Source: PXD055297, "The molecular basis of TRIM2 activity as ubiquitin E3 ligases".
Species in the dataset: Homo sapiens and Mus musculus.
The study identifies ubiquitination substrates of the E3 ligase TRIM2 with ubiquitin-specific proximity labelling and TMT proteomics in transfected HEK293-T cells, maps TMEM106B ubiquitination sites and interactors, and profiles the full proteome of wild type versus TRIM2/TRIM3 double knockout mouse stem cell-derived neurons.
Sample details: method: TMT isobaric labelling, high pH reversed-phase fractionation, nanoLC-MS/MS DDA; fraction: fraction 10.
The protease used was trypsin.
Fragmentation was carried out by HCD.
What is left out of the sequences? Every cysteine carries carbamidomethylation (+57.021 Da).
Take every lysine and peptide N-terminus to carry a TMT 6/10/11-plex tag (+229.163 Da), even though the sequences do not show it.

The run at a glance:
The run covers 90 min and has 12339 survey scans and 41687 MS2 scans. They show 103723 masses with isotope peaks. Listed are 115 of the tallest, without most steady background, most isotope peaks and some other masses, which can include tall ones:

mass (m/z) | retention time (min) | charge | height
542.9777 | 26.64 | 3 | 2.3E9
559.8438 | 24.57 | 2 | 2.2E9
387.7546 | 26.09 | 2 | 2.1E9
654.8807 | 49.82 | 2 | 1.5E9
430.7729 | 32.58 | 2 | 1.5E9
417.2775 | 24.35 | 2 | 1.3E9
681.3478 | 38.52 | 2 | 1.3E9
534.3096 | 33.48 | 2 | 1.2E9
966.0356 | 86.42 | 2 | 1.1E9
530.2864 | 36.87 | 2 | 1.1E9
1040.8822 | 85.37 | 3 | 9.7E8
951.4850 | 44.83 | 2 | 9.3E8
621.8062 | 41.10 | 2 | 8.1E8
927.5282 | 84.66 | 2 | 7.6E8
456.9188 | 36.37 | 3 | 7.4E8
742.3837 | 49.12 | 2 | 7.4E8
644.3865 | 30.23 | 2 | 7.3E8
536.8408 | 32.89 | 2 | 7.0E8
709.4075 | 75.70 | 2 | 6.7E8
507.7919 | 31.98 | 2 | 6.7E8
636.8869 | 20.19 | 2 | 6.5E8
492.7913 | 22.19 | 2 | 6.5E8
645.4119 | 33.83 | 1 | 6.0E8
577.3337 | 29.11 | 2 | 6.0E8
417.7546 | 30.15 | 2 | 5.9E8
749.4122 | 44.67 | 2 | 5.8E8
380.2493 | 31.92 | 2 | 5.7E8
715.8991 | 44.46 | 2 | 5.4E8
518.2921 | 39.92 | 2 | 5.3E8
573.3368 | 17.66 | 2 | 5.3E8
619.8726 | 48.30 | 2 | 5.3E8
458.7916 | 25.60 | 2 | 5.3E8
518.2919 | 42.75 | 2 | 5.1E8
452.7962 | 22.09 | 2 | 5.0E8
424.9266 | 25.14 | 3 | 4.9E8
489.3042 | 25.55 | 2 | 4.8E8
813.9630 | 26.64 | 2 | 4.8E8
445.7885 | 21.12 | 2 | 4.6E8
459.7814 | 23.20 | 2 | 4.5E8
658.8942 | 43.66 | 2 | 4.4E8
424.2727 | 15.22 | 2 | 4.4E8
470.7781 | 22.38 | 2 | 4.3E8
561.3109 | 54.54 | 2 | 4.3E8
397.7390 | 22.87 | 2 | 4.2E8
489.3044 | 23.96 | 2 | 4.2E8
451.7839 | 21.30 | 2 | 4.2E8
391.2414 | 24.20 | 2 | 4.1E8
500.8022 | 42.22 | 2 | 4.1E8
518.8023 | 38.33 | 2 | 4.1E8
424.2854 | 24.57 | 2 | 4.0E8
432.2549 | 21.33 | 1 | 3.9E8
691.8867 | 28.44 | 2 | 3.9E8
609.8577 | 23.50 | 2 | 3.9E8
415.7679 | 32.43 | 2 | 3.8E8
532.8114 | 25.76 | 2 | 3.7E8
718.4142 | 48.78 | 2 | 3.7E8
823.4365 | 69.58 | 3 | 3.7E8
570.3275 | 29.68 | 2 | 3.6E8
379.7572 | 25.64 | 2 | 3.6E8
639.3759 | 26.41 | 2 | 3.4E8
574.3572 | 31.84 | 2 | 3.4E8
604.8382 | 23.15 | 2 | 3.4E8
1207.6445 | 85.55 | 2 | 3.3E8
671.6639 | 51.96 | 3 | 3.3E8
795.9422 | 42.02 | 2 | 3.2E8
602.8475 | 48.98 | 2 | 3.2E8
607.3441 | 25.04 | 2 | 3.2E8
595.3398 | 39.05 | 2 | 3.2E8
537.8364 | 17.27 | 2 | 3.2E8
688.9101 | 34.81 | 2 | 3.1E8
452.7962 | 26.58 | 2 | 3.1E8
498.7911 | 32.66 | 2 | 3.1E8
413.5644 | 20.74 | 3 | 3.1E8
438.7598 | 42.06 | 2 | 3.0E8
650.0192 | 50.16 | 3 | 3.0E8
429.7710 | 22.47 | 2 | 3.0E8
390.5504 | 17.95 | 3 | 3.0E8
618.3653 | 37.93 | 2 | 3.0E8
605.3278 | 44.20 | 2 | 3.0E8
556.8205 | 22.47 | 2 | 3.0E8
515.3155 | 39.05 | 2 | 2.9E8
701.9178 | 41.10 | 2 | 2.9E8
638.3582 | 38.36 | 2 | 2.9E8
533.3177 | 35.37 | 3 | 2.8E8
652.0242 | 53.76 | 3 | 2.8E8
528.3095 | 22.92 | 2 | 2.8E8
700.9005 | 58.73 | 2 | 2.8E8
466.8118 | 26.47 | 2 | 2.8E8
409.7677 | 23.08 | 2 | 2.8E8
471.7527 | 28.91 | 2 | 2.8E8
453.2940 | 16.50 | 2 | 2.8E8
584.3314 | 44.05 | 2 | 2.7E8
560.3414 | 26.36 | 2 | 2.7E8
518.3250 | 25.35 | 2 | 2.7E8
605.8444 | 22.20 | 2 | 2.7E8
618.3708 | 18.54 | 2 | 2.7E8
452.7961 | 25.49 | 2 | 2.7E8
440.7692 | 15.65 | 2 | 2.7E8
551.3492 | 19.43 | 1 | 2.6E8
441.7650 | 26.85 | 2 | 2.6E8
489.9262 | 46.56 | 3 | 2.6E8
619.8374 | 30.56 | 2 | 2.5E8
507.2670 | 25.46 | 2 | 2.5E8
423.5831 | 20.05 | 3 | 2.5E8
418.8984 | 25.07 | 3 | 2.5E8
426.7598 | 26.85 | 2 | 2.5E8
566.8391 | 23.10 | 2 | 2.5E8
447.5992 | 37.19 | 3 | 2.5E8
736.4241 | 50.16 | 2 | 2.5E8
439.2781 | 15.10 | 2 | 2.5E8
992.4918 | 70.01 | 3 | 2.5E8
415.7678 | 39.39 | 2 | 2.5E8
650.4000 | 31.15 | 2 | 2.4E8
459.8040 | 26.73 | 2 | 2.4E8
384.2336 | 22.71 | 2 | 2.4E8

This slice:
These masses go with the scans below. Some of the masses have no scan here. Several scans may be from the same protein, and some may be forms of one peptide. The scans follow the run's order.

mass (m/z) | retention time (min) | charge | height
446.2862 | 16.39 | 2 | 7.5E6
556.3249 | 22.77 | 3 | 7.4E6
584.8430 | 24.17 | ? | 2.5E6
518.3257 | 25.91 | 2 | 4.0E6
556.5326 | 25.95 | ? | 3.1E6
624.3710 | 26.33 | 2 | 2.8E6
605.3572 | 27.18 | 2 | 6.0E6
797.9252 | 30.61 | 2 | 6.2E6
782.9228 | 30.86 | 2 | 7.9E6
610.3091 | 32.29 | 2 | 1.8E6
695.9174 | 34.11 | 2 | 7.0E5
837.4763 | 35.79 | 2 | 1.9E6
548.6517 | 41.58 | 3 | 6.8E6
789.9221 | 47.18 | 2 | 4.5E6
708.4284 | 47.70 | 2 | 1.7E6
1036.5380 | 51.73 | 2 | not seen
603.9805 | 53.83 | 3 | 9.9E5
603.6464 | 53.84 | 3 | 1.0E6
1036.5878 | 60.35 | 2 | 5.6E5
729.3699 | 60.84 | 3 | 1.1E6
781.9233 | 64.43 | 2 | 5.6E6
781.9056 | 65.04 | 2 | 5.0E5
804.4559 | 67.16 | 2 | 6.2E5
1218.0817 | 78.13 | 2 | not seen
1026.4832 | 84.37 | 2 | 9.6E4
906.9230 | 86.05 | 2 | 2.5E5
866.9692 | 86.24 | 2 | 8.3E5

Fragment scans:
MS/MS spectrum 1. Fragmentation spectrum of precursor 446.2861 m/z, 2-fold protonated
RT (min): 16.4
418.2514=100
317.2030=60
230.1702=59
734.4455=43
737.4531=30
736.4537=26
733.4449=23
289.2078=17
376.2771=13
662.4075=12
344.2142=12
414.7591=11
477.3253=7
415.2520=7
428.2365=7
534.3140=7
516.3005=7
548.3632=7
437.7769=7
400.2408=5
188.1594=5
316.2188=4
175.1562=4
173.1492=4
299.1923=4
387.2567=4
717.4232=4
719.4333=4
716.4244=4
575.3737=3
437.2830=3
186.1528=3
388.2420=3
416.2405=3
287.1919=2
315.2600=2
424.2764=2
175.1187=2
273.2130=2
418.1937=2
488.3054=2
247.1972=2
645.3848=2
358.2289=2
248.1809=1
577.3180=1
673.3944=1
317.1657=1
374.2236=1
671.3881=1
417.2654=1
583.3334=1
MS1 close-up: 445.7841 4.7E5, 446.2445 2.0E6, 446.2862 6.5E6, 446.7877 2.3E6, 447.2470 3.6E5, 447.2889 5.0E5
Putative peptide: unassigned

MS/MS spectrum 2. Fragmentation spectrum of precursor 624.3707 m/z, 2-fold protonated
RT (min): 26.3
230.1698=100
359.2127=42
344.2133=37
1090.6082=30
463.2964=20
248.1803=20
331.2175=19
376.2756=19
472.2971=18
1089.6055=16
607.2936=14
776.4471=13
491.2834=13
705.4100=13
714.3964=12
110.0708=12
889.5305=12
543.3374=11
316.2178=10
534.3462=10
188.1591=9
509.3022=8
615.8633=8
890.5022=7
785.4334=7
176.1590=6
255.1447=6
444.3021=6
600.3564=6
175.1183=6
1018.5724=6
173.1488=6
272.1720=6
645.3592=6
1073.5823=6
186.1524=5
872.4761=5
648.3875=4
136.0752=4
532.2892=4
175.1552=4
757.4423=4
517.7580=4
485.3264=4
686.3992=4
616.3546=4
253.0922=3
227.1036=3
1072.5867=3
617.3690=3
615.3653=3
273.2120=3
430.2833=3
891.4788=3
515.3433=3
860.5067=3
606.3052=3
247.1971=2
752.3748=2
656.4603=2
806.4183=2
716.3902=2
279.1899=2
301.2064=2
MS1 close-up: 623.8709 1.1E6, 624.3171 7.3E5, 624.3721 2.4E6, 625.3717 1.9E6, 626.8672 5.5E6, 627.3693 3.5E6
Putative peptide: ELAGNASK, probability 99%
From: Histone H2A.Z (H2az1, P0C0S6) (or a close relative)
Interpreted peaks: {"whole tag": 230.1698, "b1": 359.2127, "a1": 331.2175, "y1": 376.2756, "b2": 472.2971, "y6": 776.4471, "y5": 705.4100, "b5": 714.3964, "y7": 889.5305, "b3": 543.3374, "y3": 534.3462, "parent-NH3²⁺": 615.8633, "b6": 785.4334, "a2": 444.3021, "b4": 600.3564, "b7": 872.4761, "y4": 648.3875, "a6": 757.4423, "a5": 686.3992, "parent-H2O²⁺": 615.3653, "a3": 515.3433}

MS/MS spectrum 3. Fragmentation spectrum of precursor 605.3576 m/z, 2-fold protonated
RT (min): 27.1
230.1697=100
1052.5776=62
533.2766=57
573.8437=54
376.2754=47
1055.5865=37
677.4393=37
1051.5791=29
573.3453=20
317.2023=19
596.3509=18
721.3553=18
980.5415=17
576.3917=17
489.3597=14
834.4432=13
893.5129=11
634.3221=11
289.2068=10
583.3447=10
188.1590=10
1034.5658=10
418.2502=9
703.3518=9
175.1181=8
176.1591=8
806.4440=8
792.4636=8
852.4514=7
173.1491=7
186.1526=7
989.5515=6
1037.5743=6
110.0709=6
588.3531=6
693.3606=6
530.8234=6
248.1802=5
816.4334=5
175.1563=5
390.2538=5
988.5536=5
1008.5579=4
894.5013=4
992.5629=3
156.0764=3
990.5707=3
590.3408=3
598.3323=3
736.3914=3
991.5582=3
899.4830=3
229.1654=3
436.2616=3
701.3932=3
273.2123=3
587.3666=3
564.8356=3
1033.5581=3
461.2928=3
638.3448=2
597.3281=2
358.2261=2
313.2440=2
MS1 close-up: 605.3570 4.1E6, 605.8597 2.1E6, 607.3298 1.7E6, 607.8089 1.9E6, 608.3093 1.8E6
Putative peptide: STDTSLK, probability 99%
From: a variant or close relative of Msx2-interacting protein (Spen, Q62504)
Interpreted peaks: {"whole tag": 230.1697, "b3": 533.2766, "y1": 376.2754, "y4": 677.4393, "b1": 317.2023, "parent-H2O²⁺": 596.3509, "b5": 721.3553, "y3": 576.3917, "y2": 489.3597, "b6": 834.4432, "y6": 893.5129, "b4": 634.3221, "a1": 289.2068, "b2": 418.2502, "b5-H2O": 703.3518, "a6": 806.4440, "y5": 792.4636, "a5": 693.3606, "b6-H2O": 816.4334, "a2": 390.2538}

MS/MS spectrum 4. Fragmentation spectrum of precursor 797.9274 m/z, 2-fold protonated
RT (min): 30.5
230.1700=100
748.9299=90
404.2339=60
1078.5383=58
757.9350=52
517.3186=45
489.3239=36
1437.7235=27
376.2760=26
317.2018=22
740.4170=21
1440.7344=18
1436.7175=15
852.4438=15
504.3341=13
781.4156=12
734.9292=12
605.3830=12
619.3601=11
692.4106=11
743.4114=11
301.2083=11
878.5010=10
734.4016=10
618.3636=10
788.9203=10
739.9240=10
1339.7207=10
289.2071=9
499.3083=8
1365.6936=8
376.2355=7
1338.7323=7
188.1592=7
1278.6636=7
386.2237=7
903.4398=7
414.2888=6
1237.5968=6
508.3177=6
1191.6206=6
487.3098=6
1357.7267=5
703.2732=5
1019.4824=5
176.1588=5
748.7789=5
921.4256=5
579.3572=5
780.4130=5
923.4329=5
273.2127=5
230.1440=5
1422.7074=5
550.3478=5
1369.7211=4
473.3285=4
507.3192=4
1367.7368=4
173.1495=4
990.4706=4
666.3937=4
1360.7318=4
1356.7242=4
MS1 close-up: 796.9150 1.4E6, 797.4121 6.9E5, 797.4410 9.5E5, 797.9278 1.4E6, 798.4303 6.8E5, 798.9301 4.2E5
Putative peptide: SSLPECSTQK, probability 99%
From: Apoptotic chromatin condensation inducer in the nucleus (Acin1, Q9JIX8)
Interpreted peaks: {"whole tag": 230.1700, "b2": 404.2339, "y7": 1078.5383, "b3": 517.3186, "a3": 489.3239, "y1": 376.2760, "b1": 317.2018, "y5": 852.4438, "y2": 504.3341, "y3": 605.3830, "y4": 692.4106, "b5": 743.4114, "parent-H2O²⁺": 788.9203, "a1": 289.2071, "b3-H2O": 499.3083, "a2": 376.2355, "y9": 1278.6636, "b2-H2O": 386.2237, "b6": 903.4398, "y8": 1191.6206, "y2-NH3": 487.3098, "PECSTQ internal": 703.2732, "b7": 990.4706}

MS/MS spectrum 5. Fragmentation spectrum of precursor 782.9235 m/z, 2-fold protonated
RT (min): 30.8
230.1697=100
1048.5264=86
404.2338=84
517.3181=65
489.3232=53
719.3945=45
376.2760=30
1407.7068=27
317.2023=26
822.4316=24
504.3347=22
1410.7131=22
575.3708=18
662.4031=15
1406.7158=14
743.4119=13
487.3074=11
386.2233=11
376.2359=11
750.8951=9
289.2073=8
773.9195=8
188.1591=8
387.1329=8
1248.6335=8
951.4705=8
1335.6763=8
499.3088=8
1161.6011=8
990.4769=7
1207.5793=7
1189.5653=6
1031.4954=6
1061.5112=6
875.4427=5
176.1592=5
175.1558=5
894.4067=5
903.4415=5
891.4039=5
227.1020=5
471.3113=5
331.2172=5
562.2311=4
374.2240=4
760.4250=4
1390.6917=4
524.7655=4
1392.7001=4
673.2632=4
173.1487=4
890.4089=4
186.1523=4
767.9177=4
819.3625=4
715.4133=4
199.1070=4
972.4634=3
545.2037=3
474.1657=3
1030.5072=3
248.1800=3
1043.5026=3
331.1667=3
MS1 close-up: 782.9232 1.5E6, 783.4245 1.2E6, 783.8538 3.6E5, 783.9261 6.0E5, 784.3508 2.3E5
Putative peptide: SSLPECSAQK, probability 99%
From: a variant or close relative of Apoptotic chromatin condensation inducer in the nucleus (Acin1, Q9JIX8)
Interpreted peaks: {"whole tag": 230.1697, "y7": 1048.5264, "b2": 404.2338, "b3": 517.3181, "a3": 489.3232, "y1": 376.2760, "b1": 317.2023, "y5": 822.4316, "y2": 504.3347, "y3": 575.3708, "y4": 662.4031, "b5": 743.4119, "y2-NH3": 487.3074, "b2-H2O": 386.2233, "a2": 376.2359, "a1": 289.2073, "parent-H2O²⁺": 773.9195, "PEC internal": 387.1329, "y9": 1248.6335, "y6": 951.4705, "b3-H2O": 499.3088, "y8": 1161.6011, "b7": 990.4769, "b9": 1189.5653, "y7-NH3": 1031.4954, "b8": 1061.5112, "a6": 875.4427, "b6": 903.4415, "PE internal": 227.1020, "y7²⁺": 524.7655, "PECSAQ internal": 673.2632, "a5": 715.4133, "PE-CO internal": 199.1070, "b7-H2O": 972.4634, "PECSA internal": 545.2037, "PECS internal": 474.1657, "y7-H2O": 1030.5072, "b8-H2O": 1043.5026}

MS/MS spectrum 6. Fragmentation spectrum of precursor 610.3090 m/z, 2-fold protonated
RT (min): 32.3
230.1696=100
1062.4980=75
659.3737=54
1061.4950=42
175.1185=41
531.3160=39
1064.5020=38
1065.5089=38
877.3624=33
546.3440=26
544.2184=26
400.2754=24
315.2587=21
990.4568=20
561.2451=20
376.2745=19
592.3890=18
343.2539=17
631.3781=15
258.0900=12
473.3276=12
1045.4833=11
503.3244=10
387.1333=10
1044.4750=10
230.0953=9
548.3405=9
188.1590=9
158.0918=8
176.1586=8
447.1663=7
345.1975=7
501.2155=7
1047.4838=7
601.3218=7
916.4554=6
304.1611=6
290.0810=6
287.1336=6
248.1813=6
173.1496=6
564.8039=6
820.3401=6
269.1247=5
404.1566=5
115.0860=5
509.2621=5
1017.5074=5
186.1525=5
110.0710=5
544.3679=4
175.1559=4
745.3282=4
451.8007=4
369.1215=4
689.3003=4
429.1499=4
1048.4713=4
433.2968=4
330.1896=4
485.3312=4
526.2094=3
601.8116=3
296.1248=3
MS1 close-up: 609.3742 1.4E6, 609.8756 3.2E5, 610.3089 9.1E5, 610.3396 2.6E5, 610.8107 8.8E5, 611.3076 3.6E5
Putative peptide: LGMQPCER, probability 99%
From: Coatomer subunit gamma-2 (Copg2, Q9QXK3)
Interpreted peaks: {"whole tag": 230.1696, "b4": 659.3737, "y1": 175.1185, "b3": 531.3160, "y7": 877.3624, "y4-NH3": 544.2184, "b2": 400.2754, "a1": 315.2587, "y4": 561.2451, "b1": 343.2539, "a4": 631.3781, "a3": 503.3244, "PCE internal": 387.1333, "y1-NH3": 158.0918, "y3-NH3": 447.1663, "b6": 916.4554, "y2": 304.1611, "y2-NH3": 287.1336, "y6": 820.3401, "PCE-H2O internal": 369.1215, "y5": 689.3003}

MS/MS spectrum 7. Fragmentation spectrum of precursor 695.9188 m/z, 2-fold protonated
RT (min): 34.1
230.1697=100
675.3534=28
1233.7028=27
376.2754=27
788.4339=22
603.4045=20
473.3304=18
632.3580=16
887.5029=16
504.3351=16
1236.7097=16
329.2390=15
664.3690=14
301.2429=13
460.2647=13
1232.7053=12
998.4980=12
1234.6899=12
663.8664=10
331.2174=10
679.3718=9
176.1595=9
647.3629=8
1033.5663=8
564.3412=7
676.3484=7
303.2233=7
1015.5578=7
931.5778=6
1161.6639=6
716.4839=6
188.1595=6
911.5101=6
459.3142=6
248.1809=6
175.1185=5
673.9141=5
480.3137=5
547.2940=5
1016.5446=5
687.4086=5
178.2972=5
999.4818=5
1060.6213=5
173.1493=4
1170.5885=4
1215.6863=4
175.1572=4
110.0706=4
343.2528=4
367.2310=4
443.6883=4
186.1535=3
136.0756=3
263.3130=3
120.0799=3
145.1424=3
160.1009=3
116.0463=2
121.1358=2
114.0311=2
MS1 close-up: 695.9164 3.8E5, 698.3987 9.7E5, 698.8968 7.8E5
Putative peptide: TESQIVQK, probability 99%
From: Apoptotic chromatin condensation inducer in the nucleus (Acin1, Q9JIX8)
Interpreted peaks: {"whole tag": 230.1697, "b4": 675.3534, "y1": 376.2754, "b5": 788.4339, "y3": 603.4045, "b6": 887.5029, "y2": 504.3351, "b2": 460.2647, "b1": 331.2174, "a1": 303.2233, "b7": 1015.5578, "y6": 931.5778, "y4": 716.4839, "b3": 547.2940, "parent-NH3²⁺": 687.4086, "y7": 1060.6213}

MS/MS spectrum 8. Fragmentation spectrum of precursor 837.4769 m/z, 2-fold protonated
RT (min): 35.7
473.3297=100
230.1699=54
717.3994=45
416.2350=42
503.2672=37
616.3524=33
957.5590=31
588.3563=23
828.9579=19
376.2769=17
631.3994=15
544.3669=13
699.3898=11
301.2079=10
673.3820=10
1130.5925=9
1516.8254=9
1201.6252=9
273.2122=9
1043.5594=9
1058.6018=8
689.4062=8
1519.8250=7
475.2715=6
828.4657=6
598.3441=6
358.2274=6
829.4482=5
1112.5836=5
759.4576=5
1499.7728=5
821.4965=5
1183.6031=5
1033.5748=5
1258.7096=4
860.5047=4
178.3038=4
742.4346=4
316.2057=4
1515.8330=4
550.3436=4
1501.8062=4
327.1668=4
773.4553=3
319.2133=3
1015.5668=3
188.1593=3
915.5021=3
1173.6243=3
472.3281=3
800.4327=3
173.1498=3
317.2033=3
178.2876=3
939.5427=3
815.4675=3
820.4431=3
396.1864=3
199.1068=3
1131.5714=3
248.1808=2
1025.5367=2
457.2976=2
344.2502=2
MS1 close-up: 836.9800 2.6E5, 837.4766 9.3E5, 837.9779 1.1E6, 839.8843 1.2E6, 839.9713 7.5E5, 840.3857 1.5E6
Putative peptide: ADSITPTQSAPK, probability 99%
From: Msx2-interacting protein (Spen, Q62504)
Interpreted peaks: {"y2": 473.3297, "whole tag": 230.1699, "b5": 717.3994, "b2": 416.2350, "b3": 503.2672, "b4": 616.3524, "y7": 957.5590, "a4": 588.3563, "parent-NH3²⁺": 828.9579, "y1": 376.2769, "y4": 631.3994, "y3": 544.3669, "b5-H2O": 699.3898, "b1": 301.2079, "b9": 1130.5925, "b10": 1201.6252, "a1": 273.2122, "b8": 1043.5594, "y8": 1058.6018, "a5": 689.4062, "a3": 475.2715, "parent-H2O²⁺": 828.4657, "b4-H2O": 598.3441, "b9-H2O": 1112.5836, "y5": 759.4576, "y6": 860.5047, "y5-NH3": 742.4346, "PTQ internal": 327.1668, "a8": 1015.5668, "b7": 915.5021, "y7-H2O": 939.5427, "TP internal": 199.1068}

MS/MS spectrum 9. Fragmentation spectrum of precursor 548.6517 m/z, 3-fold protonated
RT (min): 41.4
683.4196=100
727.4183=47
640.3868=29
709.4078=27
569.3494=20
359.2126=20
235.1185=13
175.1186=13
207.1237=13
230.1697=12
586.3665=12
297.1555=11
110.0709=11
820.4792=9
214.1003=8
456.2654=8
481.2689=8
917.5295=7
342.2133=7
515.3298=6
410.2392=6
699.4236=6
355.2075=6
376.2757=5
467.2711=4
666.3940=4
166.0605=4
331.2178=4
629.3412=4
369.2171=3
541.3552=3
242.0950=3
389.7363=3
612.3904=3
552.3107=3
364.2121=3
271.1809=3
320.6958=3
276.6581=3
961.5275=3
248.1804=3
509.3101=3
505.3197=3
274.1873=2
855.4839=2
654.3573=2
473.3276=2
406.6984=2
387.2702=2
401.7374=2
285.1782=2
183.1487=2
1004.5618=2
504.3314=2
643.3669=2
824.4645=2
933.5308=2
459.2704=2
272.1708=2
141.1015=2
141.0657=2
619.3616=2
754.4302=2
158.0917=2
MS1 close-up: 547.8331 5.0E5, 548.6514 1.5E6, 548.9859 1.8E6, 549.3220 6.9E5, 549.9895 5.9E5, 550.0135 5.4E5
Putative peptide: EPLASPHPAQLVR, probability 99%
From: a variant or close relative of Apoptotic chromatin condensation inducer in the nucleus (Acin1, Q9JIX8)
Interpreted peaks: {"y6": 683.4196, "b5": 727.4183, "b4": 640.3868, "b5-H2O": 709.4078, "b3": 569.3494, "b1": 359.2126, "PH internal": 235.1185, "y1": 175.1186, "PH-CO internal": 207.1237, "whole tag": 230.1697, "y5": 586.3665, "PAQ internal": 297.1555, "imm. H": 110.0709, "y7": 820.4792, "b2": 456.2654, "b7²⁺": 481.2689, "y8": 917.5295, "y6²⁺": 342.2133, "y4": 515.3298, "PAQL internal": 410.2392, "a5": 699.4236, "y6-NH3": 666.3940, "a1": 331.2178, "b10²⁺": 629.3412, "a3": 541.3552, "a4": 612.3904, "b7": 961.5275, "PAQLV internal": 509.3101, "y2": 274.1873, "y3": 387.2702, "y9": 1004.5618, "y12²⁺": 643.3669, "b6": 824.4645, "a7": 933.5308, "y8²⁺": 459.2704, "y1-NH3": 158.0917}

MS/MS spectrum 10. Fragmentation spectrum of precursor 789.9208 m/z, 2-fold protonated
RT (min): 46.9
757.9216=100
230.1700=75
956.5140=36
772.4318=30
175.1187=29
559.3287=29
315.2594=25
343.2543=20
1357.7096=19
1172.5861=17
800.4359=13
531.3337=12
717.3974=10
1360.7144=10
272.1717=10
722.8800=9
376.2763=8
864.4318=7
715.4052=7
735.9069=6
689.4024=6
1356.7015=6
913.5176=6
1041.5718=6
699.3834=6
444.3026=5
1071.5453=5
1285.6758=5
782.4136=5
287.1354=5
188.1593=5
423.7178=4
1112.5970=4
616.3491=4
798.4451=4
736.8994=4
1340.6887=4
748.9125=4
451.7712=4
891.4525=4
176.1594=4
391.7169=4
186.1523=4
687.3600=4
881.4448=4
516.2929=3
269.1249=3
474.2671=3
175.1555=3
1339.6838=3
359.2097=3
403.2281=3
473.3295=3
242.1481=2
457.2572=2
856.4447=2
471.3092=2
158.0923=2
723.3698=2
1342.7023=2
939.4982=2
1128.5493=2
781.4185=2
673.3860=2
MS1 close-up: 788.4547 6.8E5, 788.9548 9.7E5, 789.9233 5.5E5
Putative peptide: ITDGTM[Oxidation]LQAVER, probability 99%
From: Coatomer subunit gamma-2 (Copg2, Q9QXK3)
Interpreted peaks: {"parent-CH4SO²⁺": 757.9216, "whole tag": 230.1700, "y9-CH4SO": 956.5140, "y1": 175.1187, "b3": 559.3287, "a1": 315.2594, "b1": 343.2543, "y11-CH4SO": 1172.5861, "b6-CH4SO": 800.4359, "a3": 531.3337, "b5": 717.3974, "b6": 864.4318, "y6": 715.4052, "a5": 689.4024, "b7-CH4SO": 913.5176, "b8-CH4SO": 1041.5718, "b5-H2O": 699.3834, "b2": 444.3026, "y10-CH4SO": 1071.5453, "y2-NH3": 287.1354, "b4": 616.3491, "y7-CH4SO": 798.4451, "y4": 474.2671, "y3": 403.2281, "y1-NH3": 158.0923}

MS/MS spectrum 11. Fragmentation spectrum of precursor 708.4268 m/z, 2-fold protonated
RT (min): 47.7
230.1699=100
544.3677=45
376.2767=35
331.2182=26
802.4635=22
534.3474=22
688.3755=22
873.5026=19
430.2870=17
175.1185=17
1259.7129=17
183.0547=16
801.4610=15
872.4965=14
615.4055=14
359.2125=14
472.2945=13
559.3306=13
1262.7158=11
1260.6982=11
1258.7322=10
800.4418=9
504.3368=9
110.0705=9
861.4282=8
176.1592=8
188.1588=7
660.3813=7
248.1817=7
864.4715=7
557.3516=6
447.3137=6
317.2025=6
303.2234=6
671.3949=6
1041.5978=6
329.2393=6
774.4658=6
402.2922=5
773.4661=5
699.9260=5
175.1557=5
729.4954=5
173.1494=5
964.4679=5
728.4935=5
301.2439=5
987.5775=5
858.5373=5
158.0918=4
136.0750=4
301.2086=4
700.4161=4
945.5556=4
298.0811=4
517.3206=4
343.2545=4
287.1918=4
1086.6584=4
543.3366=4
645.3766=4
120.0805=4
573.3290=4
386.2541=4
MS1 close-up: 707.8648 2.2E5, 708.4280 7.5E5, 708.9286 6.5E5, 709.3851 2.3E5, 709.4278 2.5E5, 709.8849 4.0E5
Putative peptide: TVEELAPAK, probability 99%
From: a variant or close relative of Apoptotic chromatin condensation inducer in the nucleus (Acin1, Q9JIX8)
Interpreted peaks: {"whole tag": 230.1699, "y3": 544.3677, "y1": 376.2767, "b1": 331.2182, "b4": 688.3755, "b2": 430.2870, "b5": 801.4610, "b6": 872.4965, "y4": 615.4055, "b3": 559.3306, "a4": 660.3813, "y2": 447.3137, "a1": 303.2234, "a2": 402.2922, "a5": 773.4661, "parent-NH3²⁺": 699.9260, "y5": 728.4935}

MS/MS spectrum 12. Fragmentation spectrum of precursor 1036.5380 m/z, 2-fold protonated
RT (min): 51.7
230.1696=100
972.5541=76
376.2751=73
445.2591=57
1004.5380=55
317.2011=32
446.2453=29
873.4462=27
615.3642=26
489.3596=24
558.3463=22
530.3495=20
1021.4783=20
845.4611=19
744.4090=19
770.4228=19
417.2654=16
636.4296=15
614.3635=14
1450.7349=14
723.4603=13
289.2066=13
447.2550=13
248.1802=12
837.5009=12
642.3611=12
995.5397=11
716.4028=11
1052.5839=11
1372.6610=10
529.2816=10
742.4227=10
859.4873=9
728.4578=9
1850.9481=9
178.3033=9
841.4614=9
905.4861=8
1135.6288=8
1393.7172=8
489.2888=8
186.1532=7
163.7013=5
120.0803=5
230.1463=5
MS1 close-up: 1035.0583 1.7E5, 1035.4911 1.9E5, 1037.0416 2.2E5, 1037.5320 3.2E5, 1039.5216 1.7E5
Putative peptide: SQIGEEM[Oxidation]SQNSFIK, probability 99%
From: Apoptotic chromatin condensation inducer in the nucleus (Acin1, Q9JIX8)
Interpreted peaks: {"whole tag": 230.1696, "y1": 376.2751, "b2": 445.2591, "parent-CH4SO²⁺": 1004.5380, "b1": 317.2011, "b6": 873.4462, "b4": 615.3642, "y2": 489.3596, "b3": 558.3463, "a3": 530.3495, "b5": 744.4090, "a2": 417.2654, "y3": 636.4296, "y11-CH4SO": 1450.7349, "y4": 723.4603, "a1": 289.2066, "y5": 837.5009, "y7": 1052.5839, "y8-CH4SO": 1135.6288, "y10-CH4SO": 1393.7172, "imm. F": 120.0803}

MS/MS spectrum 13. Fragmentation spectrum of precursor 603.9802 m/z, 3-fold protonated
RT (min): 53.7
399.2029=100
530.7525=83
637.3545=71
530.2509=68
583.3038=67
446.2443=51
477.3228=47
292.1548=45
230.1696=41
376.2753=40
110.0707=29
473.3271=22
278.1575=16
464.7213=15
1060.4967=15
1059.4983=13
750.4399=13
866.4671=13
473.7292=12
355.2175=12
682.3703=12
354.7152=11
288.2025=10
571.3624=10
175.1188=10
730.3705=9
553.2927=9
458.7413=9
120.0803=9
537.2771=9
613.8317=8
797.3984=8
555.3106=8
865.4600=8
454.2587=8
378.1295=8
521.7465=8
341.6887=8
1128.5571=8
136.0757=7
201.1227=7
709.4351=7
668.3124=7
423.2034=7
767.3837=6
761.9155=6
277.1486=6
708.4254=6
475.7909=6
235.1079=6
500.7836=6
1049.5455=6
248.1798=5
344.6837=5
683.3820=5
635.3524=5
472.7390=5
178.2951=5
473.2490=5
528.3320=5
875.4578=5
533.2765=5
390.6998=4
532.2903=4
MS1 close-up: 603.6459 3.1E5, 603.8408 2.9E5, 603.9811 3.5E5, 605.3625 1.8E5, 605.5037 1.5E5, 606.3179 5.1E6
Putative peptide: TDHVDFDICTK isolated at M+1, probability 99%
From: Msx2-interacting protein (Spen, Q62504)
Interpreted peaks: {"b5²⁺": 399.2029, "b7²⁺ M+1": 530.7525, "y3": 637.3545, "b7²⁺": 530.2509, "b3": 583.3038, "b2": 446.2443, "y2": 477.3228, "b3²⁺": 292.1548, "whole tag": 230.1696, "y1": 376.2753, "imm. H": 110.0707, "b7 M+1": 1060.4967, "b7": 1059.4983, "y4": 750.4399, "y5 M+1": 866.4671, "b4": 682.3703, "imm. F": 120.0803, "b5": 797.3984, "a3": 555.3106, "y5": 865.4600, "DFD internal": 378.1295, "b4²⁺": 341.6887, "b6²⁺": 472.7390}

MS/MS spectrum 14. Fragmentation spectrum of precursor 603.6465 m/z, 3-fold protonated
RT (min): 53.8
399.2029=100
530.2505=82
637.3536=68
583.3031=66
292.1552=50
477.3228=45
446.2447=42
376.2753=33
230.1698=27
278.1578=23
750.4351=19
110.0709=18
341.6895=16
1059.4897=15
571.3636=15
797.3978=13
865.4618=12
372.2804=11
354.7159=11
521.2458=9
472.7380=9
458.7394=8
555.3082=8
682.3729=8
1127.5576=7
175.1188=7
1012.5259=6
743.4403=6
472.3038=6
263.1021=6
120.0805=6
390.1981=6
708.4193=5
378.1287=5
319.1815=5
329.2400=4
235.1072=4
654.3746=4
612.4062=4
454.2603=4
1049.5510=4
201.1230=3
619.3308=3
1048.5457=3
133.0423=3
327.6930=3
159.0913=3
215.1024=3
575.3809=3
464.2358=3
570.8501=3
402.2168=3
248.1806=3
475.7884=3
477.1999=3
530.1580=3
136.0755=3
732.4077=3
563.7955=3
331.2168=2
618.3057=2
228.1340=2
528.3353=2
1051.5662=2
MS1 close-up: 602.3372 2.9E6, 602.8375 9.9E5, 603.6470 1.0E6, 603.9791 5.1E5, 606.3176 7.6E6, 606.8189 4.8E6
Putative peptide: TDHVDFDICTK, probability 99%
From: Msx2-interacting protein (Spen, Q62504)
Interpreted peaks: {"b5²⁺": 399.2029, "b7²⁺": 530.2505, "y3": 637.3536, "b3": 583.3031, "b3²⁺": 292.1552, "y2": 477.3228, "b2": 446.2447, "y1": 376.2753, "whole tag": 230.1698, "y4": 750.4351, "imm. H": 110.0709, "b4²⁺": 341.6895, "b7": 1059.4897, "b5": 797.3978, "y5": 865.4618, "b7-H2O²⁺": 521.2458, "b6²⁺": 472.7380, "a3": 555.3082, "b4": 682.3729, "y7": 1127.5576, "y6": 1012.5259, "DF internal": 263.1021, "imm. F": 120.0805, "b5-H2O²⁺": 390.1981, "DFD internal": 378.1287, "y3²⁺": 319.1815, "DF-CO internal": 235.1072, "a4": 654.3746, "imm. C(cam)": 133.0423, "VD internal": 215.1024, "VDFD internal": 477.1999, "b1": 331.2168}

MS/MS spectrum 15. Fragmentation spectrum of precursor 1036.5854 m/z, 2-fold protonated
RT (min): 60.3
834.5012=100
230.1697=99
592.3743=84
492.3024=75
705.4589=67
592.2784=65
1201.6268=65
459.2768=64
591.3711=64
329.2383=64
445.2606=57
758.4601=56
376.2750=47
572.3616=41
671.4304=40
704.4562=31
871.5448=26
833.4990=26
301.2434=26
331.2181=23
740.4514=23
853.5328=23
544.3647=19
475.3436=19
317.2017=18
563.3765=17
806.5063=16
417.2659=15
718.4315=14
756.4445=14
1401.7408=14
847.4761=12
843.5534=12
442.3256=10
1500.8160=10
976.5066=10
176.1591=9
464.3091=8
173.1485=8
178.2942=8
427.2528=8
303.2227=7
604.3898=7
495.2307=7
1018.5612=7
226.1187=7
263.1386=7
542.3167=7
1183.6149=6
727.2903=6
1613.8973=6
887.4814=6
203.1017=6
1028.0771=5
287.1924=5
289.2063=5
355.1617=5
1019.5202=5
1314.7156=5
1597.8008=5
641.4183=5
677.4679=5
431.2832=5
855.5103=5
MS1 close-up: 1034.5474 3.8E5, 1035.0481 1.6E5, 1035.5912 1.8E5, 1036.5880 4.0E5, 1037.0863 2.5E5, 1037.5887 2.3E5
Putative peptide: TQIVSLPQEENEVK, probability 99%
From: Apoptotic chromatin condensation inducer in the nucleus (Acin1, Q9JIX8)
Interpreted peaks: {"whole tag": 230.1697, "y8": 1201.6268, "b2": 459.2768, "b5": 758.4601, "y1": 376.2750, "b3": 572.3616, "b4": 671.4304, "b6": 871.5448, "b1": 331.2181, "b5-H2O": 740.4514, "b6-H2O": 853.5328, "a3": 544.3647, "y2": 475.3436, "y4": 718.4315, "y10": 1401.7408, "y5": 847.4761, "a6": 843.5534, "y11": 1500.8160, "y6": 976.5066, "a1": 303.2227, "y3": 604.3898, "y8-H2O": 1183.6149, "PQEENE internal": 727.2903, "y12": 1613.8973, "parent-NH3²⁺": 1028.0771, "PQE internal": 355.1617, "y9": 1314.7156, "a2": 431.2832}

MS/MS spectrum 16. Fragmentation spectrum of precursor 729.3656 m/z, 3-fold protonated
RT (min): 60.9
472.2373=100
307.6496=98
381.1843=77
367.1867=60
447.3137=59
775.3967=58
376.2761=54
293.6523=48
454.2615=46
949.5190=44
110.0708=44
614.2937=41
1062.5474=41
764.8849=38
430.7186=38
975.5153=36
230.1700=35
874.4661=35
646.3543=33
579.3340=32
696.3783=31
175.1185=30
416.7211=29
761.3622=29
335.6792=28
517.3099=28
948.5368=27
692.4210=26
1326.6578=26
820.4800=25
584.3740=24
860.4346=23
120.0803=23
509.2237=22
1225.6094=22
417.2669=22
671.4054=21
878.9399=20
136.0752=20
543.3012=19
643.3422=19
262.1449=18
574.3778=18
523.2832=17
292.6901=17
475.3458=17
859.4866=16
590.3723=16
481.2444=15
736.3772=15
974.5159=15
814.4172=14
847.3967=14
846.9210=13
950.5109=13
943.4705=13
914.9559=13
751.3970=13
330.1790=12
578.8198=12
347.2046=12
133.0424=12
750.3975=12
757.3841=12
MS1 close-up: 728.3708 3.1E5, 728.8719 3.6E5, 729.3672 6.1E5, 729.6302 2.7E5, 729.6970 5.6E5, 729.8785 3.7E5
Putative peptide: SHCFVTYSTVEEAVATR, probability 99%
From: Apoptotic chromatin condensation inducer in the nucleus (Acin1, Q9JIX8)
Interpreted peaks: {"b6-H2O²⁺": 472.2373, "b3²⁺": 307.6496, "b4²⁺": 381.1843, "y7": 775.3967, "b2": 454.2615, "imm. H": 110.0708, "b3": 614.2937, "y10": 1062.5474, "b5²⁺": 430.7186, "y9": 975.5153, "whole tag": 230.1700, "y8": 874.4661, "y6": 646.3543, "y1": 175.1185, "b4": 761.3622, "y5": 517.3099, "y12": 1326.6578, "b5": 860.4346, "imm. F": 120.0803, "y11": 1225.6094, "imm. Y": 136.0752, "b6²⁺": 481.2444, "b6-H2O": 943.4705, "y3-NH3": 330.1790, "y3": 347.2046, "imm. C(cam)": 133.0424, "y7-H2O": 757.3841}

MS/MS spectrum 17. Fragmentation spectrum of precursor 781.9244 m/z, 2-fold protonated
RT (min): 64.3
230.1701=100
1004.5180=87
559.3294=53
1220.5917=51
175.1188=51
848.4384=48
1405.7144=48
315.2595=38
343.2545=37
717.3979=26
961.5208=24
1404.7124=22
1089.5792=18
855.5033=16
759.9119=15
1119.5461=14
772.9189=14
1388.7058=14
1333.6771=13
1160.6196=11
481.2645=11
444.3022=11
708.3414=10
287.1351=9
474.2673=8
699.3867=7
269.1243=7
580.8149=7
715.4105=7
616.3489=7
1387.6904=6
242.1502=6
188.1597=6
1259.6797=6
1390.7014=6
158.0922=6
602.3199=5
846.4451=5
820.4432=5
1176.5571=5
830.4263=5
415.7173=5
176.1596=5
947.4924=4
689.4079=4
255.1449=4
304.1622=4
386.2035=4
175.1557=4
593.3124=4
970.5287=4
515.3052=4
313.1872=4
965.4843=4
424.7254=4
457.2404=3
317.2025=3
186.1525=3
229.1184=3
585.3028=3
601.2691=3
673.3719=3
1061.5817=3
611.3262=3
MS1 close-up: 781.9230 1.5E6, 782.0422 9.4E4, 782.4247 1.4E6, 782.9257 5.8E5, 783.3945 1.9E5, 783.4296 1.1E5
Relative to scan 10, this peptide measures about 15.99 Da lighter. The peaks in common include that scan's b1, b2, b3, b4, b5, y1, y4 and y6. Shifted by that mass: that scan's b6 to 848.4384.
Putative peptide: ITDGTMLQAVER, probability 99%
From: Coatomer subunit gamma-2 (Copg2, Q9QXK3)
Interpreted peaks: {"whole tag": 230.1701, "y9": 1004.5180, "b3": 559.3294, "y11": 1220.5917, "y1": 175.1188, "b6": 848.4384, "a1": 315.2595, "b1": 343.2545, "b5": 717.3979, "b7": 961.5208, "b8": 1089.5792, "y10": 1119.5461, "parent-H2O²⁺": 772.9189, "b9": 1160.6196, "b2": 444.3022, "y2-NH3": 287.1351, "y4": 474.2673, "b5-H2O": 699.3867, "y6": 715.4105, "b4": 616.3489, "LQ internal": 242.1502, "b10": 1259.6797, "y1-NH3": 158.0922, "y5": 602.3199, "y7": 846.4451, "a6": 820.4432, "b6-H2O": 830.4263, "y8": 947.4924, "y2": 304.1622, "y3-NH3": 386.2035, "LQA internal": 313.1872, "y4-NH3": 457.2404, "VE internal": 229.1184, "y5-NH3": 585.3028, "a8": 1061.5817}

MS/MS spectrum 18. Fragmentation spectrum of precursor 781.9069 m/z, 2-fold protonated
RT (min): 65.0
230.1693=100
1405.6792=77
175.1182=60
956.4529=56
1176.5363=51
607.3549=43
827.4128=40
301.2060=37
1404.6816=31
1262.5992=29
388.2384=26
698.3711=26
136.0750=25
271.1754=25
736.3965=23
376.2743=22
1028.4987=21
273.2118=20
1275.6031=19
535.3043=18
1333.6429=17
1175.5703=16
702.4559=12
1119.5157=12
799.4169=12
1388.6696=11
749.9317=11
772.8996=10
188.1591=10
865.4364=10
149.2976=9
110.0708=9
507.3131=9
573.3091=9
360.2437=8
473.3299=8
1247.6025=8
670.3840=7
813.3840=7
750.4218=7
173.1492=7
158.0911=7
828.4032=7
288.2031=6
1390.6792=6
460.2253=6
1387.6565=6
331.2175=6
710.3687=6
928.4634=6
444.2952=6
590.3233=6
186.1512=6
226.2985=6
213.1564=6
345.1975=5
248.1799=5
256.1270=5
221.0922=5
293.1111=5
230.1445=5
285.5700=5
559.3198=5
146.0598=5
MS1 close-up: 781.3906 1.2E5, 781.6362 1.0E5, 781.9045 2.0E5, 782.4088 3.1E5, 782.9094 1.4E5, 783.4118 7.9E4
Putative peptide: ASFYEEYGVIR, probability 99%
From: GDH/6PGL endoplasmic bifunctional protein (H6pd, Q8CFX1)
Interpreted peaks: {"whole tag": 230.1693, "y1": 175.1182, "b6": 956.4529, "b8": 1176.5363, "y5": 607.3549, "b5": 827.4128, "b1": 301.2060, "y10": 1262.5992, "b2": 388.2384, "b4": 698.3711, "imm. Y": 136.0750, "y2-NH3": 271.1754, "y6": 736.3965, "y8": 1028.4987, "a1": 273.2118, "b9": 1275.6031, "b3": 535.3043, "y9": 1175.5703, "b7": 1119.5157, "a5": 799.4169, "parent-H2O²⁺": 772.8996, "y7": 865.4364, "a3": 507.3131, "a2": 360.2437, "a9": 1247.6025, "y1-NH3": 158.0911, "y2": 288.2031, "a6": 928.4634, "y4": 444.2952, "y5-NH3": 590.3233, "YG internal": 221.0922, "YE internal": 293.1111}

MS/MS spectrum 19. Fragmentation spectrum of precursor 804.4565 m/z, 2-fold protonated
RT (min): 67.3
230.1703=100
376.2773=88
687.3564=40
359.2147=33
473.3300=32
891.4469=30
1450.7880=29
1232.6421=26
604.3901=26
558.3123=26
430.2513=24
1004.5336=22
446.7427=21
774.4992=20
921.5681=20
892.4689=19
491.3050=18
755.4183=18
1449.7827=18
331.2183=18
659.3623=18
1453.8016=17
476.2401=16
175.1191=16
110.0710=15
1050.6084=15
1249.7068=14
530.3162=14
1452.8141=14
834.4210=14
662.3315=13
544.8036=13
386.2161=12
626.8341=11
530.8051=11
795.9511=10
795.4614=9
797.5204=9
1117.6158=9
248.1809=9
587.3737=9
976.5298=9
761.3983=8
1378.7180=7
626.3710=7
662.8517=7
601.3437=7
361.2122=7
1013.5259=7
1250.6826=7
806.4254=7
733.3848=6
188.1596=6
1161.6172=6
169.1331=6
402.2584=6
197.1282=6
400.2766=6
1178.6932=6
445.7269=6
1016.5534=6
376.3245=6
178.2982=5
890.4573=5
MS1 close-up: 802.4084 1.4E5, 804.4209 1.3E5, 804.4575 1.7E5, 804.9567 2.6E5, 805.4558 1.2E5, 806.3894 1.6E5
Putative peptide: EAQEFGILDK, probability 99%
From: ATP-dependent Clp protease proteolytic subunit, mitochondrial (Clpp, O88696)
Interpreted peaks: {"whole tag": 230.1703, "y1": 376.2773, "b4": 687.3564, "b1": 359.2147, "b6": 891.4469, "b9": 1232.6421, "y3": 604.3901, "b3": 558.3123, "b2": 430.2513, "b7": 1004.5336, "y5": 774.4992, "y6": 921.5681, "y2": 491.3050, "a1": 331.2183, "a4": 659.3623, "y7": 1050.6084, "y9": 1249.7068, "a3": 530.3162, "b5": 834.4210, "parent-NH3²⁺": 795.9511, "parent-H2O²⁺": 795.4614, "b8": 1117.6158, "a7": 976.5298, "a5": 806.4254, "a2": 402.2584}

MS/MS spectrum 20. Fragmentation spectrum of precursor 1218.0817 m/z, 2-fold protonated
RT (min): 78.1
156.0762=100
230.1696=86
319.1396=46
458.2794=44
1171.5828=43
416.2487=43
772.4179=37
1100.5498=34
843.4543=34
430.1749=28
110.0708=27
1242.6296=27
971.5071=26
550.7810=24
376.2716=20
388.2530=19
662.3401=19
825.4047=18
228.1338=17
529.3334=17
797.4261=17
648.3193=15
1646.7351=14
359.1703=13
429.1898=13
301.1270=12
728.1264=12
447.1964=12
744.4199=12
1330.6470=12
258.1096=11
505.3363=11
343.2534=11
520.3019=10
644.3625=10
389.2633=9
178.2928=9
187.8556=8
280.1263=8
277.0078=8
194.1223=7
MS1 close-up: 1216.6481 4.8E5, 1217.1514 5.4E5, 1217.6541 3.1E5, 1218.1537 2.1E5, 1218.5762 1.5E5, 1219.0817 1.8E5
Putative peptide: WINEAQEAASSDNIMVQYH, probability 99%
From: Coatomer subunit gamma-2 (Copg2, Q9QXK3)
Interpreted peaks: {"y1": 156.0762, "whole tag": 230.1696, "y2": 319.1396, "b8": 1171.5828, "b1": 416.2487, "b4": 772.4179, "b7": 1100.5498, "b5": 843.4543, "y3-NH3": 430.1749, "imm. H": 110.0708, "b9": 1242.6296, "b6": 971.5071, "a1": 388.2530, "IN internal": 228.1338, "b2": 529.3334, "y3-H2O": 429.1898, "y2-H2O": 301.1270, "y3": 447.1964, "a4": 744.4199, "QE internal": 258.1096}

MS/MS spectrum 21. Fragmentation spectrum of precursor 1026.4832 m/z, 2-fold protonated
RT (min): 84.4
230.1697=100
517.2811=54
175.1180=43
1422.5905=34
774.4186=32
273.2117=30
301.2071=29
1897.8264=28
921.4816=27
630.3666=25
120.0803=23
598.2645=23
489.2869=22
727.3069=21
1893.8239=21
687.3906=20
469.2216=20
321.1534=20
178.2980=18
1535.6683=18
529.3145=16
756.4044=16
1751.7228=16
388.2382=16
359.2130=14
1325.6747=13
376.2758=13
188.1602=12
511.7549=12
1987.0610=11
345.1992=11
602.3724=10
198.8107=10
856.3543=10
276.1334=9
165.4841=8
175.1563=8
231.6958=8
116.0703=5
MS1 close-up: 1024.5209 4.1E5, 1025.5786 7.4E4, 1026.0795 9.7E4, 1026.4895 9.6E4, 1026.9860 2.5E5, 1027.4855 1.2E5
Putative peptide: ASELGSFFQEEEMYR, probability 99%
From: GDH/6PGL endoplasmic bifunctional protein (H6pd, Q8CFX1)
Interpreted peaks: {"whole tag": 230.1697, "b3": 517.2811, "y1": 175.1180, "y11": 1422.5905, "b6": 774.4186, "a1": 273.2117, "b1": 301.2071, "b7": 921.4816, "b4": 630.3666, "imm. F": 120.0803, "y4": 598.2645, "a3": 489.2869, "y5": 727.3069, "b5": 687.3906, "y3": 469.2216, "y2-NH3": 321.1534, "y12": 1535.6683, "b6-H2O": 756.4044, "b2": 388.2382, "b10": 1325.6747, "a4": 602.3724, "y6": 856.3543, "FQ internal": 276.1334}

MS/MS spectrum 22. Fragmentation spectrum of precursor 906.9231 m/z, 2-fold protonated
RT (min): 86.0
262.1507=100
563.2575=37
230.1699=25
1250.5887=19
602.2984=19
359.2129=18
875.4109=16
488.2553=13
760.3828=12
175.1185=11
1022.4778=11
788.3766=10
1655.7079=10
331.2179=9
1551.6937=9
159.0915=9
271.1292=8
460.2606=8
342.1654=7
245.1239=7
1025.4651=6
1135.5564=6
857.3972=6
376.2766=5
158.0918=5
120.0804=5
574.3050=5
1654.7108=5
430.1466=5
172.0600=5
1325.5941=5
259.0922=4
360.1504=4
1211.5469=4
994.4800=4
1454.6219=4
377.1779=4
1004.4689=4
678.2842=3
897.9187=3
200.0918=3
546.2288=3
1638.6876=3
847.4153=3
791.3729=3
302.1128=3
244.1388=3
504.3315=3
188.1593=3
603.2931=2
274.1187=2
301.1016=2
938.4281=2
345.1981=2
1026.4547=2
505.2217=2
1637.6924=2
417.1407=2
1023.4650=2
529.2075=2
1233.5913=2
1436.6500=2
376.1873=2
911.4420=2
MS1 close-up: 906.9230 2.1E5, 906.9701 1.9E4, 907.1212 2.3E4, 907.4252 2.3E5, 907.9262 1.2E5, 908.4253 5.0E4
Putative peptide: EENWSFLDWDSR, probability 99%
From: Msx2-interacting protein (Spen, Q62504)
Interpreted peaks: {"y2": 262.1507, "y4": 563.2575, "whole tag": 230.1699, "b8": 1250.5887, "b3": 602.2984, "b1": 359.2129, "b5": 875.4109, "b2": 488.2553, "a4": 760.3828, "y1": 175.1185, "b6": 1022.4778, "b4": 788.3766, "a1": 331.2179, "b10": 1551.6937, "imm. W": 159.0915, "a2": 460.2606, "y2-NH3": 245.1239, "y8": 1025.4651, "b7": 1135.5564, "b5-H2O": 857.3972, "y1-NH3": 158.0918, "imm. F": 120.0804, "a3": 574.3050, "y10": 1325.5941, "y3-NH3": 360.1504, "y9": 1211.5469, "a6": 994.4800, "y11": 1454.6219, "y3": 377.1779, "b6-H2O": 1004.4689, "y5": 678.2842, "parent-H2O²⁺": 897.9187, "y4-NH3": 546.2288, "a5": 847.4153, "y6": 791.3729, "DW internal": 302.1128, "y2-H2O": 244.1388, "WS internal": 274.1187, "y7": 938.4281, "DWD internal": 417.1407, "FLD internal": 376.1873}

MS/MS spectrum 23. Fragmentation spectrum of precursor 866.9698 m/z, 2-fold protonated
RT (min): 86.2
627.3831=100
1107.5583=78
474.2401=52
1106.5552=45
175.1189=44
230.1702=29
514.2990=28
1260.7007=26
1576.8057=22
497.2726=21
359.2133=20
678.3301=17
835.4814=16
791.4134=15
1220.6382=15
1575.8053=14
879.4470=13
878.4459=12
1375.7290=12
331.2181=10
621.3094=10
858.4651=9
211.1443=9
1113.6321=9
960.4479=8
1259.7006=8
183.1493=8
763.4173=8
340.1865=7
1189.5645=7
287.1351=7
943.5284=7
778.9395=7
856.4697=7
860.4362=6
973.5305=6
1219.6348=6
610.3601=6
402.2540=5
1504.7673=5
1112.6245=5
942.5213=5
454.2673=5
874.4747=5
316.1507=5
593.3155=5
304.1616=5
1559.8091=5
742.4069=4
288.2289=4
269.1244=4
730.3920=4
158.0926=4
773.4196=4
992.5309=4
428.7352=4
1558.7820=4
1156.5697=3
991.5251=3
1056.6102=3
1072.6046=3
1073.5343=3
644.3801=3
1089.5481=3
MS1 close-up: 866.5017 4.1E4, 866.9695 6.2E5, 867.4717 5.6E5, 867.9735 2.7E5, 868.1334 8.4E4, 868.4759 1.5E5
Putative peptide: EDFGLSIDIPLER, probability 99%
From: RNA N(6)-adenosine-methyltransferase METTL16 (Mettl16, Q9CQG2)
Interpreted peaks: {"y5": 627.3831, "b2": 474.2401, "b8": 1106.5552, "y1": 175.1189, "whole tag": 230.1702, "y4": 514.2990, "y4-NH3": 497.2726, "b1": 359.2133, "b4": 678.3301, "b5": 791.4134, "b6 M+1": 879.4470, "b6": 878.4459, "a1": 331.2181, "b3": 621.3094, "IP internal": 211.1443, "y11": 1259.7006, "IP-CO internal": 183.1493, "a5": 763.4173, "PLE internal": 340.1865, "y2-NH3": 287.1351, "b6-H2O": 860.4362, "b9": 1219.6348, "y5-NH3": 610.3601, "y10": 1112.6245, "y8": 942.5213, "SID internal": 316.1507, "a3": 593.3155, "y2": 304.1616, "y6": 742.4069, "y1-NH3": 158.0926, "b7 M+1": 992.5309, "b7": 991.5251}

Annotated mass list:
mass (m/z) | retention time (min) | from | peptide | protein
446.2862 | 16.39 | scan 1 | unknown | -
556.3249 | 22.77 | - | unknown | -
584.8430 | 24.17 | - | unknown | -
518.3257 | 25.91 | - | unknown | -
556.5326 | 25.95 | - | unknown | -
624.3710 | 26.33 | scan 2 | ELAGNASK | H2az1 (or a close relative)
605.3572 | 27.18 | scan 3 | STDTSLK | a variant or close relative of Spen
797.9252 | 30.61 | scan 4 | SSLPECSTQK | Acin1
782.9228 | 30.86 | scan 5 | SSLPECSAQK | a variant or close relative of Acin1
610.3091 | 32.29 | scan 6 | LGMQPCER | Copg2
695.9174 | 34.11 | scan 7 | TESQIVQK | Acin1
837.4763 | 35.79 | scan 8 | ADSITPTQSAPK | Spen
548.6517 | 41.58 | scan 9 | EPLASPHPAQLVR | a variant or close relative of Acin1
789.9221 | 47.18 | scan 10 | ITDGTM[Oxidation]LQAVER | Copg2
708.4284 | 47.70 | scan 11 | TVEELAPAK | a variant or close relative of Acin1
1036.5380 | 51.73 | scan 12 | SQIGEEM[Oxidation]SQNSFIK | Acin1
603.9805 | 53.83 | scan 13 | TDHVDFDICTK isolated at M+1 | Spen
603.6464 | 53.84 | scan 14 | TDHVDFDICTK | Spen
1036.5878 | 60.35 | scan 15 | TQIVSLPQEENEVK | Acin1
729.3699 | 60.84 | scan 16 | SHCFVTYSTVEEAVATR | Acin1
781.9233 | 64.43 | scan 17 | ITDGTMLQAVER | Copg2
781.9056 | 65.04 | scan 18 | ASFYEEYGVIR | H6pd
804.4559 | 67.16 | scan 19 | EAQEFGILDK | Clpp
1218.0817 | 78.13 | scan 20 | WINEAQEAASSDNIMVQYH | Copg2
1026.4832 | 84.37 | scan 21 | ASELGSFFQEEEMYR | H6pd
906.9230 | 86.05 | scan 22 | EENWSFLDWDSR | Spen
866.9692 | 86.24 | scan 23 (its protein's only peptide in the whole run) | EDFGLSIDIPLER | Mettl16 (rests on one peptide)

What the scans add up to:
- Scans 3, 8, 13, 14 and 22: 4 peptides of Msx2-interacting protein (Spen, Q62504) or of its close relatives.
- Scans 4, 5, 7, 9, 11, 12, 15 and 16: 8 peptides of Apoptotic chromatin condensation inducer in the nucleus (Acin1, Q9JIX8) or of its close relatives.
- Scans 6, 10, 17 and 20: 3 peptides of Coatomer subunit gamma-2 (Copg2, Q9QXK3). These scans cover residues 131-142, 177-195 and 805-812 of its 871 residues.
- Scans 18 and 21: 2 peptides of GDH/6PGL endoplasmic bifunctional protein (H6pd, Q8CFX1). These scans cover residues 184-198 and 248-258 of its 789 residues.